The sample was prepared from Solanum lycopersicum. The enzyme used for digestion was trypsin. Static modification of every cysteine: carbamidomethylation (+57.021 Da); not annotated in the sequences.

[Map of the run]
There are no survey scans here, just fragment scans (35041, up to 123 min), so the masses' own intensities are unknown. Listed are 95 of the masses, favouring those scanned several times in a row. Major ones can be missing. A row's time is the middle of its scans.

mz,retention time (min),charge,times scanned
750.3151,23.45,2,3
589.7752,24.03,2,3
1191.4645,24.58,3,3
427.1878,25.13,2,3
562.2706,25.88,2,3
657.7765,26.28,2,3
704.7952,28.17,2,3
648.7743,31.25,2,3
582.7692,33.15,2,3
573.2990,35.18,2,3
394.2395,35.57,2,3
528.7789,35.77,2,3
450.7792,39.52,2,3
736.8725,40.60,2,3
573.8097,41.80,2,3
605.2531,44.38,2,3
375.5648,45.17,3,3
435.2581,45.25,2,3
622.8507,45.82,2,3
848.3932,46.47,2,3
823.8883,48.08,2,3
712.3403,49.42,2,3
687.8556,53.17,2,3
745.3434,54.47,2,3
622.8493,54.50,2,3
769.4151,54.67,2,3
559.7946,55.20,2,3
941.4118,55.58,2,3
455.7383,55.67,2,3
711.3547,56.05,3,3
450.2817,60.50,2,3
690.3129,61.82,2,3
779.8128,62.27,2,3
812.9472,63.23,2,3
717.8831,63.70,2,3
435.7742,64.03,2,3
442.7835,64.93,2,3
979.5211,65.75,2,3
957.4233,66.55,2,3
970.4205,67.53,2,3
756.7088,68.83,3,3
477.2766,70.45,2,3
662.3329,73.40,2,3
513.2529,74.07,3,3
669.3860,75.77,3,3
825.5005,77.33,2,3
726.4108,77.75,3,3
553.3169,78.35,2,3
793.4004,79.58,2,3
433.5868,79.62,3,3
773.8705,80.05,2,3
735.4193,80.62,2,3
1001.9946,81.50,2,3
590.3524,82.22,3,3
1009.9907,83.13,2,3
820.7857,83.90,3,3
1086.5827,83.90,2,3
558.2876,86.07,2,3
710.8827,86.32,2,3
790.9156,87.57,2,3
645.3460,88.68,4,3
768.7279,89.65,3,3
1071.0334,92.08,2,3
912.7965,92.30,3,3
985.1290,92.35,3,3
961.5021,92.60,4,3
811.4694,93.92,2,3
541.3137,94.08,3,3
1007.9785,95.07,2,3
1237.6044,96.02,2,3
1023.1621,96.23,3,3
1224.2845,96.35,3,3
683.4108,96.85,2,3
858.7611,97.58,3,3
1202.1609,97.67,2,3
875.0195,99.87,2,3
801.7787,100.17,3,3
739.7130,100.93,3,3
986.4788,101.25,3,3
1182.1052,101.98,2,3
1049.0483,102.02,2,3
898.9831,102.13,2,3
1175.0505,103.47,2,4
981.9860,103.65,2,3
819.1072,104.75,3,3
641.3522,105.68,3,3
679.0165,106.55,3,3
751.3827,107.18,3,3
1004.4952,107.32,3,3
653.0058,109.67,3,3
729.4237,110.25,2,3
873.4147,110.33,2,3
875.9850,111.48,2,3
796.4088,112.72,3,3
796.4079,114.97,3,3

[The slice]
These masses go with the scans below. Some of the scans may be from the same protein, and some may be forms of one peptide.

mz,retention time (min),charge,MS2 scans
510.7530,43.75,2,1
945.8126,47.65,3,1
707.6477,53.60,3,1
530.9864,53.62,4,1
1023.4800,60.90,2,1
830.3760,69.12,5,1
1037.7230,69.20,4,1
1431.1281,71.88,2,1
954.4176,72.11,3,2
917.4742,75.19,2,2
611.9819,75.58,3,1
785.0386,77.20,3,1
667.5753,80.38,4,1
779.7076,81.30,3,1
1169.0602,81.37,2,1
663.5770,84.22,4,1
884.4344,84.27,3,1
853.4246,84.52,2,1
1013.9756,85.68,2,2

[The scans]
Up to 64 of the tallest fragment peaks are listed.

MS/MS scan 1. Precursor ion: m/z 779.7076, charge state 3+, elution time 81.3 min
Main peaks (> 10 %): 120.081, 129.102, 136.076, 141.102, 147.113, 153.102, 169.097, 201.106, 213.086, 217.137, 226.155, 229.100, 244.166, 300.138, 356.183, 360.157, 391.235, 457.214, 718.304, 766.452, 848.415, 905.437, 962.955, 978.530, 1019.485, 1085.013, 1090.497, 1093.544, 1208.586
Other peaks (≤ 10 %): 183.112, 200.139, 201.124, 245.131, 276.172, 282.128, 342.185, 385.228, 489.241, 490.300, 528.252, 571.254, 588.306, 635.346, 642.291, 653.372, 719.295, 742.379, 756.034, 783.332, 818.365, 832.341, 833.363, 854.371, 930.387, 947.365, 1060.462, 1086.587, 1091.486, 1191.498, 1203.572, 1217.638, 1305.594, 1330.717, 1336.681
Fragment annotation: 147.113 y(1), 244.166 y(2), 391.235 y(3), 490.300 y(4), 653.372 y(5), 766.452 y(6), 978.530 y(8), 1093.544 y(9), 1208.586 y(10), 1336.681 y(11), 742.379 y(12)^2, 848.415 y(14)^2, 905.437 y(15)^2, 962.955 y(16)^2, 1019.485 y(17)^2, 1085.013 y(18)^2, 756.034 y(19)^3, 169.097 b(2), 300.138 b(3), 528.252 b(5), 642.291 b(6), 854.371 b(8), 129.102 y(1)-18, 226.155 y(2)-18, 282.128 b(3)-18, 141.102 a(2), 201.106 internal PM-28, 213.086 internal PD, 217.137 internal MI-28, 229.100 internal PM, 245.131 internal MI, 276.172 internal FK, 342.185 internal PMI, 360.157 internal MID, 457.214 internal PMID, 571.254 internal PMIDN, 588.306 internal PDLYV, 718.304 internal PDFKDD, 120.081 immonium F, 136.076 immonium Y
Rank 1: APMIDNPDFKDDPDLYVFPK
Posterior probability: 99%
Lower-ranked matches: none found

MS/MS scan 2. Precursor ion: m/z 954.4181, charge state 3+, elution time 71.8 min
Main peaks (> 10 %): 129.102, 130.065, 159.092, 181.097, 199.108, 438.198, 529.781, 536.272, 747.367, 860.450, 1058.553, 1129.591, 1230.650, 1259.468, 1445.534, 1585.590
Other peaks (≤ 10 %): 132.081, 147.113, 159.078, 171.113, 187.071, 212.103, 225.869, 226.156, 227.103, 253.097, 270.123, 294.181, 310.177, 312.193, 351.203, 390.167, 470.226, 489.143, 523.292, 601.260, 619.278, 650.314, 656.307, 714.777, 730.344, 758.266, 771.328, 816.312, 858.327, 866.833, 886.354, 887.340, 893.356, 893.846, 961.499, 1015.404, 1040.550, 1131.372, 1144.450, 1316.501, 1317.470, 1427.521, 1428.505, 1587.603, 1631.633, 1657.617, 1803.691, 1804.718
Fragment annotation: 147.113 y(1), 310.177 y(2), 536.272 y(4), 650.314 y(5), 747.367 y(6), 860.450 y(7), 961.499 y(8), 1058.553 y(9), 529.781 y(9)^2, 1129.591 y(10), 1230.650 y(11), 226.156 b(2), 470.226 b(4), 656.307 b(5), 771.328 b(6), 886.354 b(7), 1015.404 b(8), 1144.450 b(9), 1259.468 b(10), 1316.501 b(11), 1445.534 b(12), 1631.633 b(13), 816.312 b(13)^2, 866.833 b(14)^2, 1803.691 b(15), 129.102 y(1)-18, 730.344 y(6)-17, 1040.550 y(9)-18, 227.103 b(4)-17^2, 1427.521 b(12)-18, 1428.505 b(12)-17, 858.327 b(14)-17^2, 893.356 b(15)-18^2, 893.846 b(15)-17^2, 159.078 internal GE-28, 171.113 internal PT-28, 181.097 internal PT-18, 187.071 internal GE, 199.108 internal PT, 212.103 internal PN, 294.181 internal PTI-18, 312.193 internal PTI, 390.167 internal PEY, 438.198 internal PNPE, 523.292 internal PTIPN, 601.260 internal PNPEY, 758.266 internal PEDWDD, 159.092 immonium W
Rank 1: KPEDWDDEEDGEWTAPTIPNPEYK
Posterior probability: 99%
Lower-ranked matches: none found

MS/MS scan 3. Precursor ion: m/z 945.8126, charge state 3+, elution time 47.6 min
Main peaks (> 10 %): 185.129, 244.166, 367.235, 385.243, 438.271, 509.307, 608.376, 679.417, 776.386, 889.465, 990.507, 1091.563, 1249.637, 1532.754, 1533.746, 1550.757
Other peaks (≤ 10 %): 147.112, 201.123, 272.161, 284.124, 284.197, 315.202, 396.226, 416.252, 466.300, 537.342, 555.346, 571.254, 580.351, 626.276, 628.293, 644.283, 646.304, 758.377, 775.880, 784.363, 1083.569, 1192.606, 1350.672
Fragment annotation: none
Rank 1: not identified

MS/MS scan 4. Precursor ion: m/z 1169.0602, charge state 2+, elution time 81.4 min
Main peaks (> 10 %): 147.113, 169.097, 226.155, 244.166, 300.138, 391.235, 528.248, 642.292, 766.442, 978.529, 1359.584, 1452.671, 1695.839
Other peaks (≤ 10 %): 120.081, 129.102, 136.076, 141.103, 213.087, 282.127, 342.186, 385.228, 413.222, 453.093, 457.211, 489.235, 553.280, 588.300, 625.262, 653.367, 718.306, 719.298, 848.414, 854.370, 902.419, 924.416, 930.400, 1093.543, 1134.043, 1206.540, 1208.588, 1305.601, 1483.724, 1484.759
Same neutral mass as scan 1, at another charge and at about the same time. Shared peaks include scan 1's y(1), y(2), y(3), y(5), y(6), y(8), y(10) and y(14)^2.
Fragment annotation: 147.113 y(1), 244.166 y(2), 391.235 y(3), 653.367 y(5), 766.442 y(6), 978.529 y(8), 1208.588 y(10), 1695.839 y(14), 848.414 y(14)^2, 169.097 b(2), 300.138 b(3), 413.222 b(4), 528.248 b(5), 642.292 b(6), 854.370 b(8), 1359.584 b(12), 924.416 b(16)^2, 129.102 y(1)-18, 226.155 y(2)-18, 282.127 b(3)-18, 625.262 b(6)-17, 141.103 a(2), 385.228 a(4), 213.087 internal PD, 342.186 internal PMI, 457.211 internal PMID, 489.235 internal PDLY, 588.300 internal PDLYV, 718.306 internal PDFKDD, 120.081 immonium F, 136.076 immonium Y
Rank 1: APMIDNPDFKDDPDLYVFPK
Posterior probability: 99%
Lower-ranked matches: none found

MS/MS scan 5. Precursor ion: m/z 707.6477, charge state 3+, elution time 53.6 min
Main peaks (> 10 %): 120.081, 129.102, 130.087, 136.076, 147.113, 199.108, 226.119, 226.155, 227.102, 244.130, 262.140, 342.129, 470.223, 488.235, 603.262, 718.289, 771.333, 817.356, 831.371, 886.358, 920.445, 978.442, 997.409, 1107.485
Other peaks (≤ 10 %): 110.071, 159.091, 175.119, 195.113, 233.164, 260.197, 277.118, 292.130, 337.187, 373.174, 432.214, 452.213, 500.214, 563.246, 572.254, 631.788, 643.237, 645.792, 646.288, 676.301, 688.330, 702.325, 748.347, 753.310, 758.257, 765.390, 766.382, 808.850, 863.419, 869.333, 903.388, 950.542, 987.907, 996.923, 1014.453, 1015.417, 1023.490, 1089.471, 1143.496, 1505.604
Fragment annotation: 147.113 y(1), 262.140 y(2), 488.235 y(4), 603.262 y(5), 718.289 y(6), 831.371 y(7), 978.442 y(8), 1107.485 y(9), 996.923 y(16)^2, 226.155 b(2), 470.223 b(4), 771.333 b(6), 886.358 b(7), 1014.453 b(8), 1143.496 b(9), 572.254 b(9)^2, 645.792 b(10)^2, 702.325 b(11)^2, 817.356 b(13)^2, 987.907 b(16)^2, 129.102 y(1)-18, 130.087 y(1)-17, 244.130 y(2)-18, 373.174 y(3)-18, 1089.471 y(9)-18, 337.187 b(3)-18, 452.213 b(4)-18, 227.102 b(4)-17^2, 869.333 b(7)-17, 563.246 b(9)-18^2, 277.118 internal EF, 342.129 internal PED, 643.237 internal PEDWD, 120.081 immonium F, 159.091 immonium W, 646.288 b(10)^2 13C
Rank 1: KPEDWDDKEFIDDPEDK
Posterior probability: 99%
Lower-ranked matches: none found

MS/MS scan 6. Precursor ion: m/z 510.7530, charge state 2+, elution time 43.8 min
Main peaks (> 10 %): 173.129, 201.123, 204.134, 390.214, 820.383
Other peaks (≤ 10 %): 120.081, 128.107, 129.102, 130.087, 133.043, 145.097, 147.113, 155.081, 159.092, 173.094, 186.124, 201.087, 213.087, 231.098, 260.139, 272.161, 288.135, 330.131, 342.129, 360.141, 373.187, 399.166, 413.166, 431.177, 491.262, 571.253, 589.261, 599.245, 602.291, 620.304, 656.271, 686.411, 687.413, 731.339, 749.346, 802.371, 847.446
Fragment annotation: 147.113 y(1), 204.134 y(2), 390.214 y(3), 491.262 y(4), 620.304 y(5), 749.346 y(6), 820.383 y(7), 201.123 b(2), 272.161 b(3), 129.102 y(1)-18, 130.087 y(1)-17, 186.124 y(2)-18, 373.187 y(3)-17, 602.291 y(5)-18, 731.339 y(6)-18, 802.371 y(7)-18, 173.129 a(2), 173.094 internal AE-28, 201.087 internal AE, 213.087 internal ET-18, 231.098 internal ET, 260.139 internal TW-28, 288.135 internal TW, 330.131 internal AEE, 342.129 internal EET-18, 360.141 internal EET, 431.177 internal AEET, 159.092 immonium W
Rank 1: SIAEETWGK
Posterior probability: 99%
Lower-ranked matches: none found

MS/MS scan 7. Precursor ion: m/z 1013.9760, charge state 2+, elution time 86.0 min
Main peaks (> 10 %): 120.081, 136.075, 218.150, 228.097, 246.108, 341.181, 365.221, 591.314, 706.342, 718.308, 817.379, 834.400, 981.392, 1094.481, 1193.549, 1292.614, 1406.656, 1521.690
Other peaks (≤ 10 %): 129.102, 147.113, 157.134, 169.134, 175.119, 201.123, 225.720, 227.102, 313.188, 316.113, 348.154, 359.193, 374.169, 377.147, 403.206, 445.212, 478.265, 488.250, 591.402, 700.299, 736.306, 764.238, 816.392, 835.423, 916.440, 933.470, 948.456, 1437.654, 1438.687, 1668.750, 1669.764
Fragment annotation: 147.113 y(1), 218.150 y(2), 365.221 y(3), 591.314 y(5), 706.342 y(6), 981.392 y(8), 1094.481 y(9), 1193.549 y(10), 1292.614 y(11), 1406.656 y(12), 1521.690 y(13), 1668.750 y(14), 246.108 b(3), 359.193 b(4), 834.400 b(8), 933.470 b(9), 129.102 y(1)-18, 201.123 y(2)-17, 228.097 b(3)-18, 341.181 b(4)-18, 488.250 b(5)-18, 718.308 b(7)-17, 816.392 b(8)-18, 817.379 b(8)-17, 916.440 b(9)-17, 227.102 internal PE, 313.188 internal NVV, 348.154 internal EFA, 374.169 internal PEF, 377.147 internal FDN, 120.081 immonium F, 1669.764 y(14) 13C
Rank 1: SGTLFDNVVICDDPEFAK
Posterior probability: 99%
Lower-ranked matches: none found

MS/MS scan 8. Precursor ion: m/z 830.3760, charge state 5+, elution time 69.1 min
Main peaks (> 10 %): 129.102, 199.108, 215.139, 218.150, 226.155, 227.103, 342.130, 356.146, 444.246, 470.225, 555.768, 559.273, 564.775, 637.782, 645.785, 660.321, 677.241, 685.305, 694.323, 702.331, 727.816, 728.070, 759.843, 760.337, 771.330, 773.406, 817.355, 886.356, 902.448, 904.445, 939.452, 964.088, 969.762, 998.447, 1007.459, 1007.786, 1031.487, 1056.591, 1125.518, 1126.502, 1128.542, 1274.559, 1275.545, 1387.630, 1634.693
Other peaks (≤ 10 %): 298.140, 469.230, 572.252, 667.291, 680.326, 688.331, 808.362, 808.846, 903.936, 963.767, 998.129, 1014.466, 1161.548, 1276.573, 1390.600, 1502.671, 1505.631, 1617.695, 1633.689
Against scan 5, the neutral mass is about 2026.92 Da heavier. Shared peaks include that scan's b(2), b(4), b(6), b(7), b(9)^2, b(10)^2, b(11)^2 and b(13)^2.
Fragment annotation: 218.150 y(2), 444.246 y(4), 559.273 y(5), 660.321 y(6), 773.406 y(7), 902.448 y(8), 1031.487 y(9), 1128.542 y(10), 564.775 y(10)^2, 226.155 b(2), 470.225 b(4), 771.330 b(6), 886.356 b(7), 572.252 b(9)^2, 645.785 b(10)^2, 702.331 b(11)^2, 759.843 b(12)^2, 1633.689 b(13), 817.355 b(13)^2, 969.762 b(24)^3, 1007.459 b(25)^3, 129.102 y(1)-18, 555.768 y(10)-18^2, 227.103 b(4)-17^2, 808.846 b(13)-17^2, 215.139 internal IT, 298.140 internal PEA, 342.130 internal PED, 356.146 internal PEE, 469.230 internal IPEE, 677.241 internal PEGYDD, 685.305 internal PEEITD, 760.337 b(12)^2 13C, 1007.786 b(25)^3 13C, 1634.693 b(13) 13C
Rank 1: KPEDWDDKEFIDDPEDKKPEGYDDIPEEITDPEAK
Posterior probability: 99%
Lower-ranked matches: none found

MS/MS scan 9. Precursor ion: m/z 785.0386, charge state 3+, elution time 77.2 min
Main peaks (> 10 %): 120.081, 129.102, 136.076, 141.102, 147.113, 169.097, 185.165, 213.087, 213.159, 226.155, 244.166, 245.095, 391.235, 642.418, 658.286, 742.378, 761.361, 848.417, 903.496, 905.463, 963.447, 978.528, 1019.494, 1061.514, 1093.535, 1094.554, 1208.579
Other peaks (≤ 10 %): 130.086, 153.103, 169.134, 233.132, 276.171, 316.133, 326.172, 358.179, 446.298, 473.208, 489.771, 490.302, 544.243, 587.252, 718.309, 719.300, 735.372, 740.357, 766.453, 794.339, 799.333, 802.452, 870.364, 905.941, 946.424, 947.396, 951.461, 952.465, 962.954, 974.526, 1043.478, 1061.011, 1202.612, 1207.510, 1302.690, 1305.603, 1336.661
Against scan 4, this peptide measures about 15.99 Da heavier. Recurring here: scan 4's b(2), y(1), y(2), y(3), y(6), y(8), y(10) and y(14)^2. Moved by the same mass: that scan's b(3) to 316.133, b(5) to 544.243, b(6) to 658.286, b(8) to 870.364.
Fragment annotation: 147.113 y(1), 244.166 y(2), 391.235 y(3), 490.302 y(4), 766.453 y(6), 978.528 y(8), 489.771 y(8)^2, 1208.579 y(10), 1336.661 y(11), 742.378 y(12)^2, 848.417 y(14)^2, 962.954 y(16)^2, 1019.494 y(17)^2, 761.361 y(19)^3, 169.097 b(2), 316.133 b(3), 544.243 b(5), 658.286 b(6), 870.364 b(8), 794.339 b(14)^2, 129.102 y(1)-18, 130.086 y(1)-17, 226.155 y(2)-18, 141.102 a(2), 213.087 internal PD, 245.095 internal PM(+15.99), 276.171 internal FK, 326.172 internal PDL, 358.179 internal PM(+15.99)I, 473.208 internal PM(+15.99)ID, 587.252 internal PM(+15.99)IDN, 718.309 internal PDFKDD, 735.372 internal PDLYVF, 120.081 immonium F, 136.076 immonium Y
Rank 1: APM(+15.99)IDNPDFKDDPDLYVFPK
Posterior probability: 99%
Lower-ranked matches: none found

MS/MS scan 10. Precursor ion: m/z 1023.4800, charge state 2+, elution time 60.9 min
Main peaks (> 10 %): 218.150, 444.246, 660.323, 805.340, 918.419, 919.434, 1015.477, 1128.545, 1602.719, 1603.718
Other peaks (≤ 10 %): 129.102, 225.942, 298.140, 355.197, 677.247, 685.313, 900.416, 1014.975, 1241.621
Relative to scan 8, the neutral mass is about 2101.90 Da lighter. Shared peaks include scan 8's y(2), y(4), y(6) and y(10).
Fragment annotation: 218.150 y(2), 444.246 y(4), 660.323 y(6), 1128.545 y(10), 1241.621 y(11), 355.197 b(3), 805.340 b(7), 918.419 b(8), 1015.477 b(9), 1602.719 b(14), 129.102 y(1)-18, 900.416 b(8)-18, 685.313 b(12)-17^2, 1014.975 p-17^2, 298.140 internal PEA, 1603.718 b(14) 13C
Rank 1: KPEGYDDIPEEITDPEAK
Posterior probability: 90%
Lower-ranked matches: none found

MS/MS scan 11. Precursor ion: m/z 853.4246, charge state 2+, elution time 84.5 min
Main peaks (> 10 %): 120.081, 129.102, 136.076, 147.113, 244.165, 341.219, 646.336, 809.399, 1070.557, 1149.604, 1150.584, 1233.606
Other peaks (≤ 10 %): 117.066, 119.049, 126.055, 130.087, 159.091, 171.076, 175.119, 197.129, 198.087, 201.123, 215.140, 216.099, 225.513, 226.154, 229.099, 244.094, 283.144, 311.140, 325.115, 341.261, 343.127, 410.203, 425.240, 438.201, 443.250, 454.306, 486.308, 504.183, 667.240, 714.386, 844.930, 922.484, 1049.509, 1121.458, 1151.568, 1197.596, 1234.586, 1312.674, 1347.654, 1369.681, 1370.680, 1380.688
Fragment annotation: 147.113 y(1), 244.165 y(2), 341.219 y(3), 454.306 y(4), 1070.557 y(9), 1233.606 y(10), 216.099 b(2), 129.102 y(1)-18, 130.087 y(1)-17, 226.154 y(2)-18, 198.087 b(2)-18, 343.127 b(4)-17, 1121.458 b(10)-18, 201.123 internal SL, 136.076 immonium Y, 159.091 immonium W
Rank 1: QSGSLYSDWDILPPK
Posterior probability: 99%
Lower-ranked matches: none found

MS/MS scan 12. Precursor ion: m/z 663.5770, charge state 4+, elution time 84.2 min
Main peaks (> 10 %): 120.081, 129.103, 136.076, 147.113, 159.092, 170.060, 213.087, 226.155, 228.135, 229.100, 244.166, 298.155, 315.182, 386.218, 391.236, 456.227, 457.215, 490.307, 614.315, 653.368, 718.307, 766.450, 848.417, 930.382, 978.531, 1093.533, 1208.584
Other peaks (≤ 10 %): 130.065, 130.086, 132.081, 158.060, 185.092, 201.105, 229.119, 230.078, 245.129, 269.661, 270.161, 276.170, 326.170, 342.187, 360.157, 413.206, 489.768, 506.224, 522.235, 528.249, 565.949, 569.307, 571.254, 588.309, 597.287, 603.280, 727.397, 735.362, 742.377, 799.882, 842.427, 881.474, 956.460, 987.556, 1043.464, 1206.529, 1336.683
Relative to scan 4, this peptide measures about 314.17 Da heavier. The peaks in common include that scan's y(1), y(2), y(3), y(5), y(6), y(8), y(10) and y(14)^2. Moved by the same mass: scan 4's b(3) to 614.315 (b(5) here), b(4) to 727.397 (b(6) here), b(5) to 842.427 (b(7) here), b(6) to 956.460 (b(8) here).
Fragment annotation: 147.113 y(1), 244.166 y(2), 391.236 y(3), 490.307 y(4), 653.368 y(5), 766.450 y(6), 881.474 y(7), 978.531 y(8), 489.768 y(8)^2, 1208.584 y(10), 1336.683 y(11), 742.377 y(12)^2, 799.882 y(13)^2, 848.417 y(14)^2, 565.949 y(14)^3, 315.182 b(2), 386.218 b(3), 614.315 b(5), 727.397 b(6), 842.427 b(7), 956.460 b(8), 129.103 y(1)-18, 130.086 y(1)-17, 226.155 y(2)-18, 298.155 b(2)-17, 597.287 b(5)-17, 413.206 b(7)-17^2, 185.092 internal PD-28, 201.105 internal PM-28, 213.087 internal PD, 229.100 internal PM, 229.119 internal ID, 230.078 internal DN, 245.129 internal FP, 276.170 internal FK, 326.170 internal PDL, 342.187 internal PMI, 360.157 internal MID, 457.215 internal PMID, 506.224 internal DFKD, 571.254 internal PMIDN, 603.280 internal PDFKD, 718.307 internal PDFKDD, 120.081 immonium F, 136.076 immonium Y, 159.092 immonium W
Rank 1: WKAPMIDNPDFKDDPDLYVFPK
Posterior probability: 99%
Lower-ranked matches: none found

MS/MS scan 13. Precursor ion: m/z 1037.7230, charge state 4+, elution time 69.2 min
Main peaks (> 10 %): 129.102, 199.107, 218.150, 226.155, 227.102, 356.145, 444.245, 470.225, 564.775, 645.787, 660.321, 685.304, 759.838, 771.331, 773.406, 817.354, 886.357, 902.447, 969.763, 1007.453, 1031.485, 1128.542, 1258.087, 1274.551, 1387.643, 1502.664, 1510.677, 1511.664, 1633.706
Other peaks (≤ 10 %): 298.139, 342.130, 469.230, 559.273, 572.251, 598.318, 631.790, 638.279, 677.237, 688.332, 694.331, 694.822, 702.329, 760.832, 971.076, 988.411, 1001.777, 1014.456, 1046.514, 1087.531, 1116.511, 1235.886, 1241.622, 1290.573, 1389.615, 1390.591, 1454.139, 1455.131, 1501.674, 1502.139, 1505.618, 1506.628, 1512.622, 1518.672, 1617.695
Same neutral mass as scan 8, at another charge and at about the same time. Shared peaks include scan 8's y(4), y(5), y(6), y(7), y(8), y(9), y(10) and y(10)^2.
Fragment annotation: 218.150 y(2), 444.245 y(4), 559.273 y(5), 660.321 y(6), 773.406 y(7), 902.447 y(8), 1031.485 y(9), 1128.542 y(10), 564.775 y(10)^2, 1241.622 y(11), 1087.531 y(19)^2, 1258.087 y(22)^2, 226.155 b(2), 470.225 b(4), 771.331 b(6), 886.357 b(7), 1014.456 b(8), 572.251 b(9)^2, 1290.573 b(10), 645.787 b(10)^2, 702.329 b(11)^2, 1518.672 b(12), 759.838 b(12)^2, 1633.706 b(13), 817.354 b(13)^2, 1454.139 b(24)^2, 969.763 b(24)^3, 1510.677 b(25)^2, 1007.453 b(25)^3, 129.102 y(1)-18, 227.102 b(4)-17^2, 298.139 internal PEA, 342.130 internal PED, 356.145 internal PEE, 469.230 internal IPEE, 598.318 internal PEDKK, 685.304 internal PEEITD
Rank 1: KPEDWDDKEFIDDPEDKKPEGYDDIPEEITDPEAK
Posterior probability: 99%
Lower-ranked matches: none found

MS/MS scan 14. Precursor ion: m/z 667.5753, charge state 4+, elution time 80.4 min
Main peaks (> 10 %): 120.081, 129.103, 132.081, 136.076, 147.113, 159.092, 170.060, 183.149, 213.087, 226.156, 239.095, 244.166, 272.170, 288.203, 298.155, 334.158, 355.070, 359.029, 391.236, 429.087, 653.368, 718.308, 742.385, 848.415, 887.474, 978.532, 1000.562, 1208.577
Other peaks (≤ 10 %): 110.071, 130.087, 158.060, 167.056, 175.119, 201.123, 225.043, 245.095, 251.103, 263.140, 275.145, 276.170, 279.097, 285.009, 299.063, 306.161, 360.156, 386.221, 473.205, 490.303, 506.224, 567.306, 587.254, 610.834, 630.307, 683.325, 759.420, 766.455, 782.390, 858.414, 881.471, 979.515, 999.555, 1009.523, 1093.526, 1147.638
Compared with scan 12, this peptide measures about 15.99 Da heavier. Recurring here: scan 12's y(4), y(5), y(6), y(7), y(8), y(10), y(12)^2 and y(14)^2. Shifted by that mass: scan 12's b(5) to 630.307, b(7) to 858.414.
Fragment annotation: 147.113 y(1), 244.166 y(2), 391.236 y(3), 490.303 y(4), 653.368 y(5), 766.455 y(6), 881.471 y(7), 978.532 y(8), 1208.577 y(10), 742.385 y(12)^2, 848.415 y(14)^2, 386.221 b(3), 630.307 b(5), 858.414 b(7), 129.103 y(1)-18, 130.087 y(1)-17, 226.156 y(2)-18, 298.155 b(2)-17, 213.087 internal PD, 245.095 internal PM(+15.99), 263.140 internal YV, 276.170 internal FK, 360.156 internal PDF, 473.205 internal PM(+15.99)ID, 506.224 internal DFKD, 587.254 internal PM(+15.99)IDN, 718.308 internal PDFKDD, 120.081 immonium F, 136.076 immonium Y, 159.092 immonium W
Rank 1: WKAPM(+15.99)IDNPDFKDDPDLYVFPK
Posterior probability: 99%
Lower-ranked matches: none found

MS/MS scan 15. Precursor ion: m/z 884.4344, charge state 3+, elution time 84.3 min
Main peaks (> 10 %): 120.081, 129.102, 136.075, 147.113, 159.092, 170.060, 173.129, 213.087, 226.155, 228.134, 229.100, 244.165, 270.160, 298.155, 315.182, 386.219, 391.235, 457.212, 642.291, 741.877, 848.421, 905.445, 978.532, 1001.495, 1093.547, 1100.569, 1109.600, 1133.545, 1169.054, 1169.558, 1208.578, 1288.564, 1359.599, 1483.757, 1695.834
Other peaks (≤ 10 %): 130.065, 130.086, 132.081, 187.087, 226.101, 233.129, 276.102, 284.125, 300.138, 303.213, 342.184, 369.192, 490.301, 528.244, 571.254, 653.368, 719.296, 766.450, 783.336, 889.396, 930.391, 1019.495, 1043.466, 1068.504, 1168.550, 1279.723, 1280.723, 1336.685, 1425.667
Same neutral mass as scan 12, in a different charge state and at about the same time. Recurring here: scan 12's y(3), y(4), y(5), y(6), y(8), y(10), y(11) and y(14)^2.
Fragment annotation: 147.113 y(1), 244.165 y(2), 391.235 y(3), 490.301 y(4), 653.368 y(5), 766.450 y(6), 978.532 y(8), 1093.547 y(9), 1208.578 y(10), 1336.685 y(11), 1483.757 y(12), 1695.834 y(14), 848.421 y(14)^2, 905.445 y(15)^2, 1019.495 y(17)^2, 1133.545 y(19)^2, 1169.054 y(20)^2, 315.182 b(2), 386.219 b(3), 1168.550 b(10), 129.102 y(1)-18, 130.086 y(1)-17, 226.155 y(2)-18, 298.155 b(2)-17, 369.192 b(3)-17, 213.087 internal PD, 229.100 internal PM, 300.138 internal APM, 342.184 internal PMI, 457.212 internal PMID, 571.254 internal PMIDN, 120.081 immonium F, 136.075 immonium Y, 159.092 immonium W, 1169.558 y(20)^2 13C
Rank 1: WKAPMIDNPDFKDDPDLYVFPK
Posterior probability: 99%
Lower-ranked matches: none found

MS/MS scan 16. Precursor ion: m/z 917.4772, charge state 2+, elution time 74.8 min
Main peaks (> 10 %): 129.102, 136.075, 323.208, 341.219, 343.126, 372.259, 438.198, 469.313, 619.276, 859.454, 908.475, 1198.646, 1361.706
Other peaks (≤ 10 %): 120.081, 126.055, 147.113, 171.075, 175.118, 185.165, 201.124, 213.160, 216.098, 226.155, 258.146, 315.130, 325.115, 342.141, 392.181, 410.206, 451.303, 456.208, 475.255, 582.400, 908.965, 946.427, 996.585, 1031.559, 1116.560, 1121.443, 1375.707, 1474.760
Relative to scan 11, the neutral mass is about 128.11 Da heavier. Recurring here: that scan's b(2) and y(1). Shifted by that mass: that scan's y(3) to 469.313 (y(4) here), y(4) to 582.400 (y(5) here), y(9) to 1198.646 (y(10) here), y(10) to 1361.706 (y(11) here).
Fragment annotation: 147.113 y(1), 372.259 y(3), 469.313 y(4), 582.400 y(5), 996.585 y(8), 1198.646 y(10), 1361.706 y(11), 216.098 b(2), 129.102 y(1)-18, 451.303 y(4)-18, 342.141 b(4)-18, 343.126 b(4)-17, 456.208 b(5)-17, 619.276 b(6)-17, 1121.443 b(10)-18, 908.475 p-18^2, 908.965 p-17^2, 201.124 internal SL, 226.155 internal PK, 258.146 internal GSL, 323.208 internal PPK, 136.075 immonium Y
Rank 1: QSGSLYSDWDILPPKK
Posterior probability: 99%
Lower-ranked matches: none found

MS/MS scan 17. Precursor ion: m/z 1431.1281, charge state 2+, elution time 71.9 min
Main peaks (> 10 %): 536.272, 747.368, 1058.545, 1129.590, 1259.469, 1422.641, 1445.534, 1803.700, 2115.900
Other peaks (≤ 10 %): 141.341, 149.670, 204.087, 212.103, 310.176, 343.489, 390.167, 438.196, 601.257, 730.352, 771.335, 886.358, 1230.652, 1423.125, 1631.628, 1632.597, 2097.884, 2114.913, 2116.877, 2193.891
Same neutral mass as scan 2, at another charge and at about the same time. Recurring here: that scan's b(12), b(13), b(15), y(2), y(4), y(6), y(9) and y(10).
Fragment annotation: 310.176 y(2), 536.272 y(4), 747.368 y(6), 1058.545 y(9), 1129.590 y(10), 771.335 b(6), 886.358 b(7), 1259.469 b(10), 1445.534 b(12), 1631.628 b(13), 1803.700 b(15), 212.103 internal PN, 390.167 internal PEY, 438.196 internal PNPE
Rank 1: KPEDWDDEEDGEWTAPTIPNPEYK
Posterior probability: 90%
Lower-ranked matches: none found

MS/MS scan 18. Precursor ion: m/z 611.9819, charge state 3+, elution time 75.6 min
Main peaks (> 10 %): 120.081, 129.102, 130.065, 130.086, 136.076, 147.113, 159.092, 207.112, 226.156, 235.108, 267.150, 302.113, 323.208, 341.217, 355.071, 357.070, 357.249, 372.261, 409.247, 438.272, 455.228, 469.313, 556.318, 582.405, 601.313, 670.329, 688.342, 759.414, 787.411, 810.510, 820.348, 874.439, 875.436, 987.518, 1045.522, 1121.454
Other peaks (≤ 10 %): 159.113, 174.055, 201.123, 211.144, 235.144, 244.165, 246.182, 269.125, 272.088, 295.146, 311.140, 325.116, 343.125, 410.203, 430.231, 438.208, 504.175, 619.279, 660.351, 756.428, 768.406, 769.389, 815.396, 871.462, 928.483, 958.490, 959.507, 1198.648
The same neutral mass as scan 16, at another charge. Recurring here: that scan's y(1), y(3), y(4) and y(10).
Fragment annotation: 147.113 y(1), 372.261 y(3), 469.313 y(4), 810.510 y(7), 1198.648 y(10), 129.102 y(1)-18, 130.086 y(1)-17, 343.125 b(4)-17, 455.228 b(5)-18, 619.279 b(6)-17, 820.348 b(8)-18, 1121.454 b(10)-18, 201.123 internal SL, 211.144 internal LP, 226.156 internal PK, 302.113 internal DW, 323.208 internal PPK, 504.175 internal SDWD, 136.076 immonium Y, 159.092 immonium W
Rank 1: QSGSLYSDWDILPPKK
Posterior probability: 90%
Lower-ranked matches: none found

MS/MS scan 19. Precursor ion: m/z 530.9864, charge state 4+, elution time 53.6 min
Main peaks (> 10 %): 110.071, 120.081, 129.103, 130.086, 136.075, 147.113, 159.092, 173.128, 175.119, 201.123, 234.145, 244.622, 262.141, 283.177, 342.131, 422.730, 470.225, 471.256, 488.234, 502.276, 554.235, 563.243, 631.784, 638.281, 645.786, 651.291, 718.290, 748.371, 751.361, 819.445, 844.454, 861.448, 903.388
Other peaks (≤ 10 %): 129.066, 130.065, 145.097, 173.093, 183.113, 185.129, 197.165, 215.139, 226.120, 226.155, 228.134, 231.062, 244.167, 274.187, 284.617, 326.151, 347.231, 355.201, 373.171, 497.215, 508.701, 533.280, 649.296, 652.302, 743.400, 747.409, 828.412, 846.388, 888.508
Same neutral mass as scan 5, in a different charge state and at about the same time. Recurring here: that scan's b(2), b(4), b(10)^2, y(1), y(2), y(4) and y(6).
Fragment annotation: 147.113 y(1), 262.141 y(2), 488.234 y(4), 244.622 y(4)^2, 718.290 y(6), 226.155 b(2), 355.201 b(3), 470.225 b(4), 645.786 b(10)^2, 129.103 y(1)-18, 130.086 y(1)-17, 373.171 y(3)-18, 563.243 b(9)-18^2, 342.131 internal PED, 120.081 immonium F, 159.092 immonium W
Rank 1: KPEDWDDKEFIDDPEDK
Posterior probability: 99%
Lower-ranked matches: none found

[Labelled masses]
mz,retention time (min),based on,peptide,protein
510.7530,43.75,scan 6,SIAEETWGK,Calreticulin (A0A3Q7ENN1)
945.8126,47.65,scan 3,unknown,-
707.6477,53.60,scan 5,KPEDWDDKEFIDDPEDK,Calreticulin (A0A3Q7ENN1)
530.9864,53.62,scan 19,KPEDWDDKEFIDDPEDK,Calreticulin (A0A3Q7ENN1)
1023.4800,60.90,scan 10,KPEGYDDIPEEITDPEAK,Calreticulin (A0A3Q7ENN1)
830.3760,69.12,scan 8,KPEDWDDKEFIDDPEDKKPEGYDDIPEEITDPEAK,Calreticulin (A0A3Q7ENN1)
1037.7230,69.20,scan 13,KPEDWDDKEFIDDPEDKKPEGYDDIPEEITDPEAK,Calreticulin (A0A3Q7ENN1)
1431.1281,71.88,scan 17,KPEDWDDEEDGEWTAPTIPNPEYK,Calreticulin (A0A3Q7ENN1)
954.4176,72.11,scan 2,KPEDWDDEEDGEWTAPTIPNPEYK,Calreticulin (A0A3Q7ENN1)
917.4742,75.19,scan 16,QSGSLYSDWDILPPKK,Calreticulin (A0A3Q7ENN1)
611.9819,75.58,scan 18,QSGSLYSDWDILPPKK,Calreticulin (A0A3Q7ENN1)
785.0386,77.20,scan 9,APM(+15.99)IDNPDFKDDPDLYVFPK,Calreticulin (A0A3Q7ENN1)
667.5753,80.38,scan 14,WKAPM(+15.99)IDNPDFKDDPDLYVFPK,Calreticulin (A0A3Q7ENN1)
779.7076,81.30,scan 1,APMIDNPDFKDDPDLYVFPK,Calreticulin (A0A3Q7ENN1)
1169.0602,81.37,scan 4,APMIDNPDFKDDPDLYVFPK,Calreticulin (A0A3Q7ENN1)
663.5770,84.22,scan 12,WKAPMIDNPDFKDDPDLYVFPK,Calreticulin (A0A3Q7ENN1)
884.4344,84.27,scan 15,WKAPMIDNPDFKDDPDLYVFPK,Calreticulin (A0A3Q7ENN1)
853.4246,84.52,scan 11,QSGSLYSDWDILPPK,Calreticulin (A0A3Q7ENN1)
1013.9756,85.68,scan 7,SGTLFDNVVICDDPEFAK,Calreticulin (A0A3Q7ENN1)

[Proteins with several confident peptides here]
- Scans 1, 2, 4, 5, 6, 7, 8, 9, 10, 11, 12, 13, 14, 15, 16, 17, 18 and 19: 10 peptides of Calreticulin (A0A3Q7ENN1). These scans cover residues 200-215, 223-281, 298-319 and 332-358 of its 390 residues.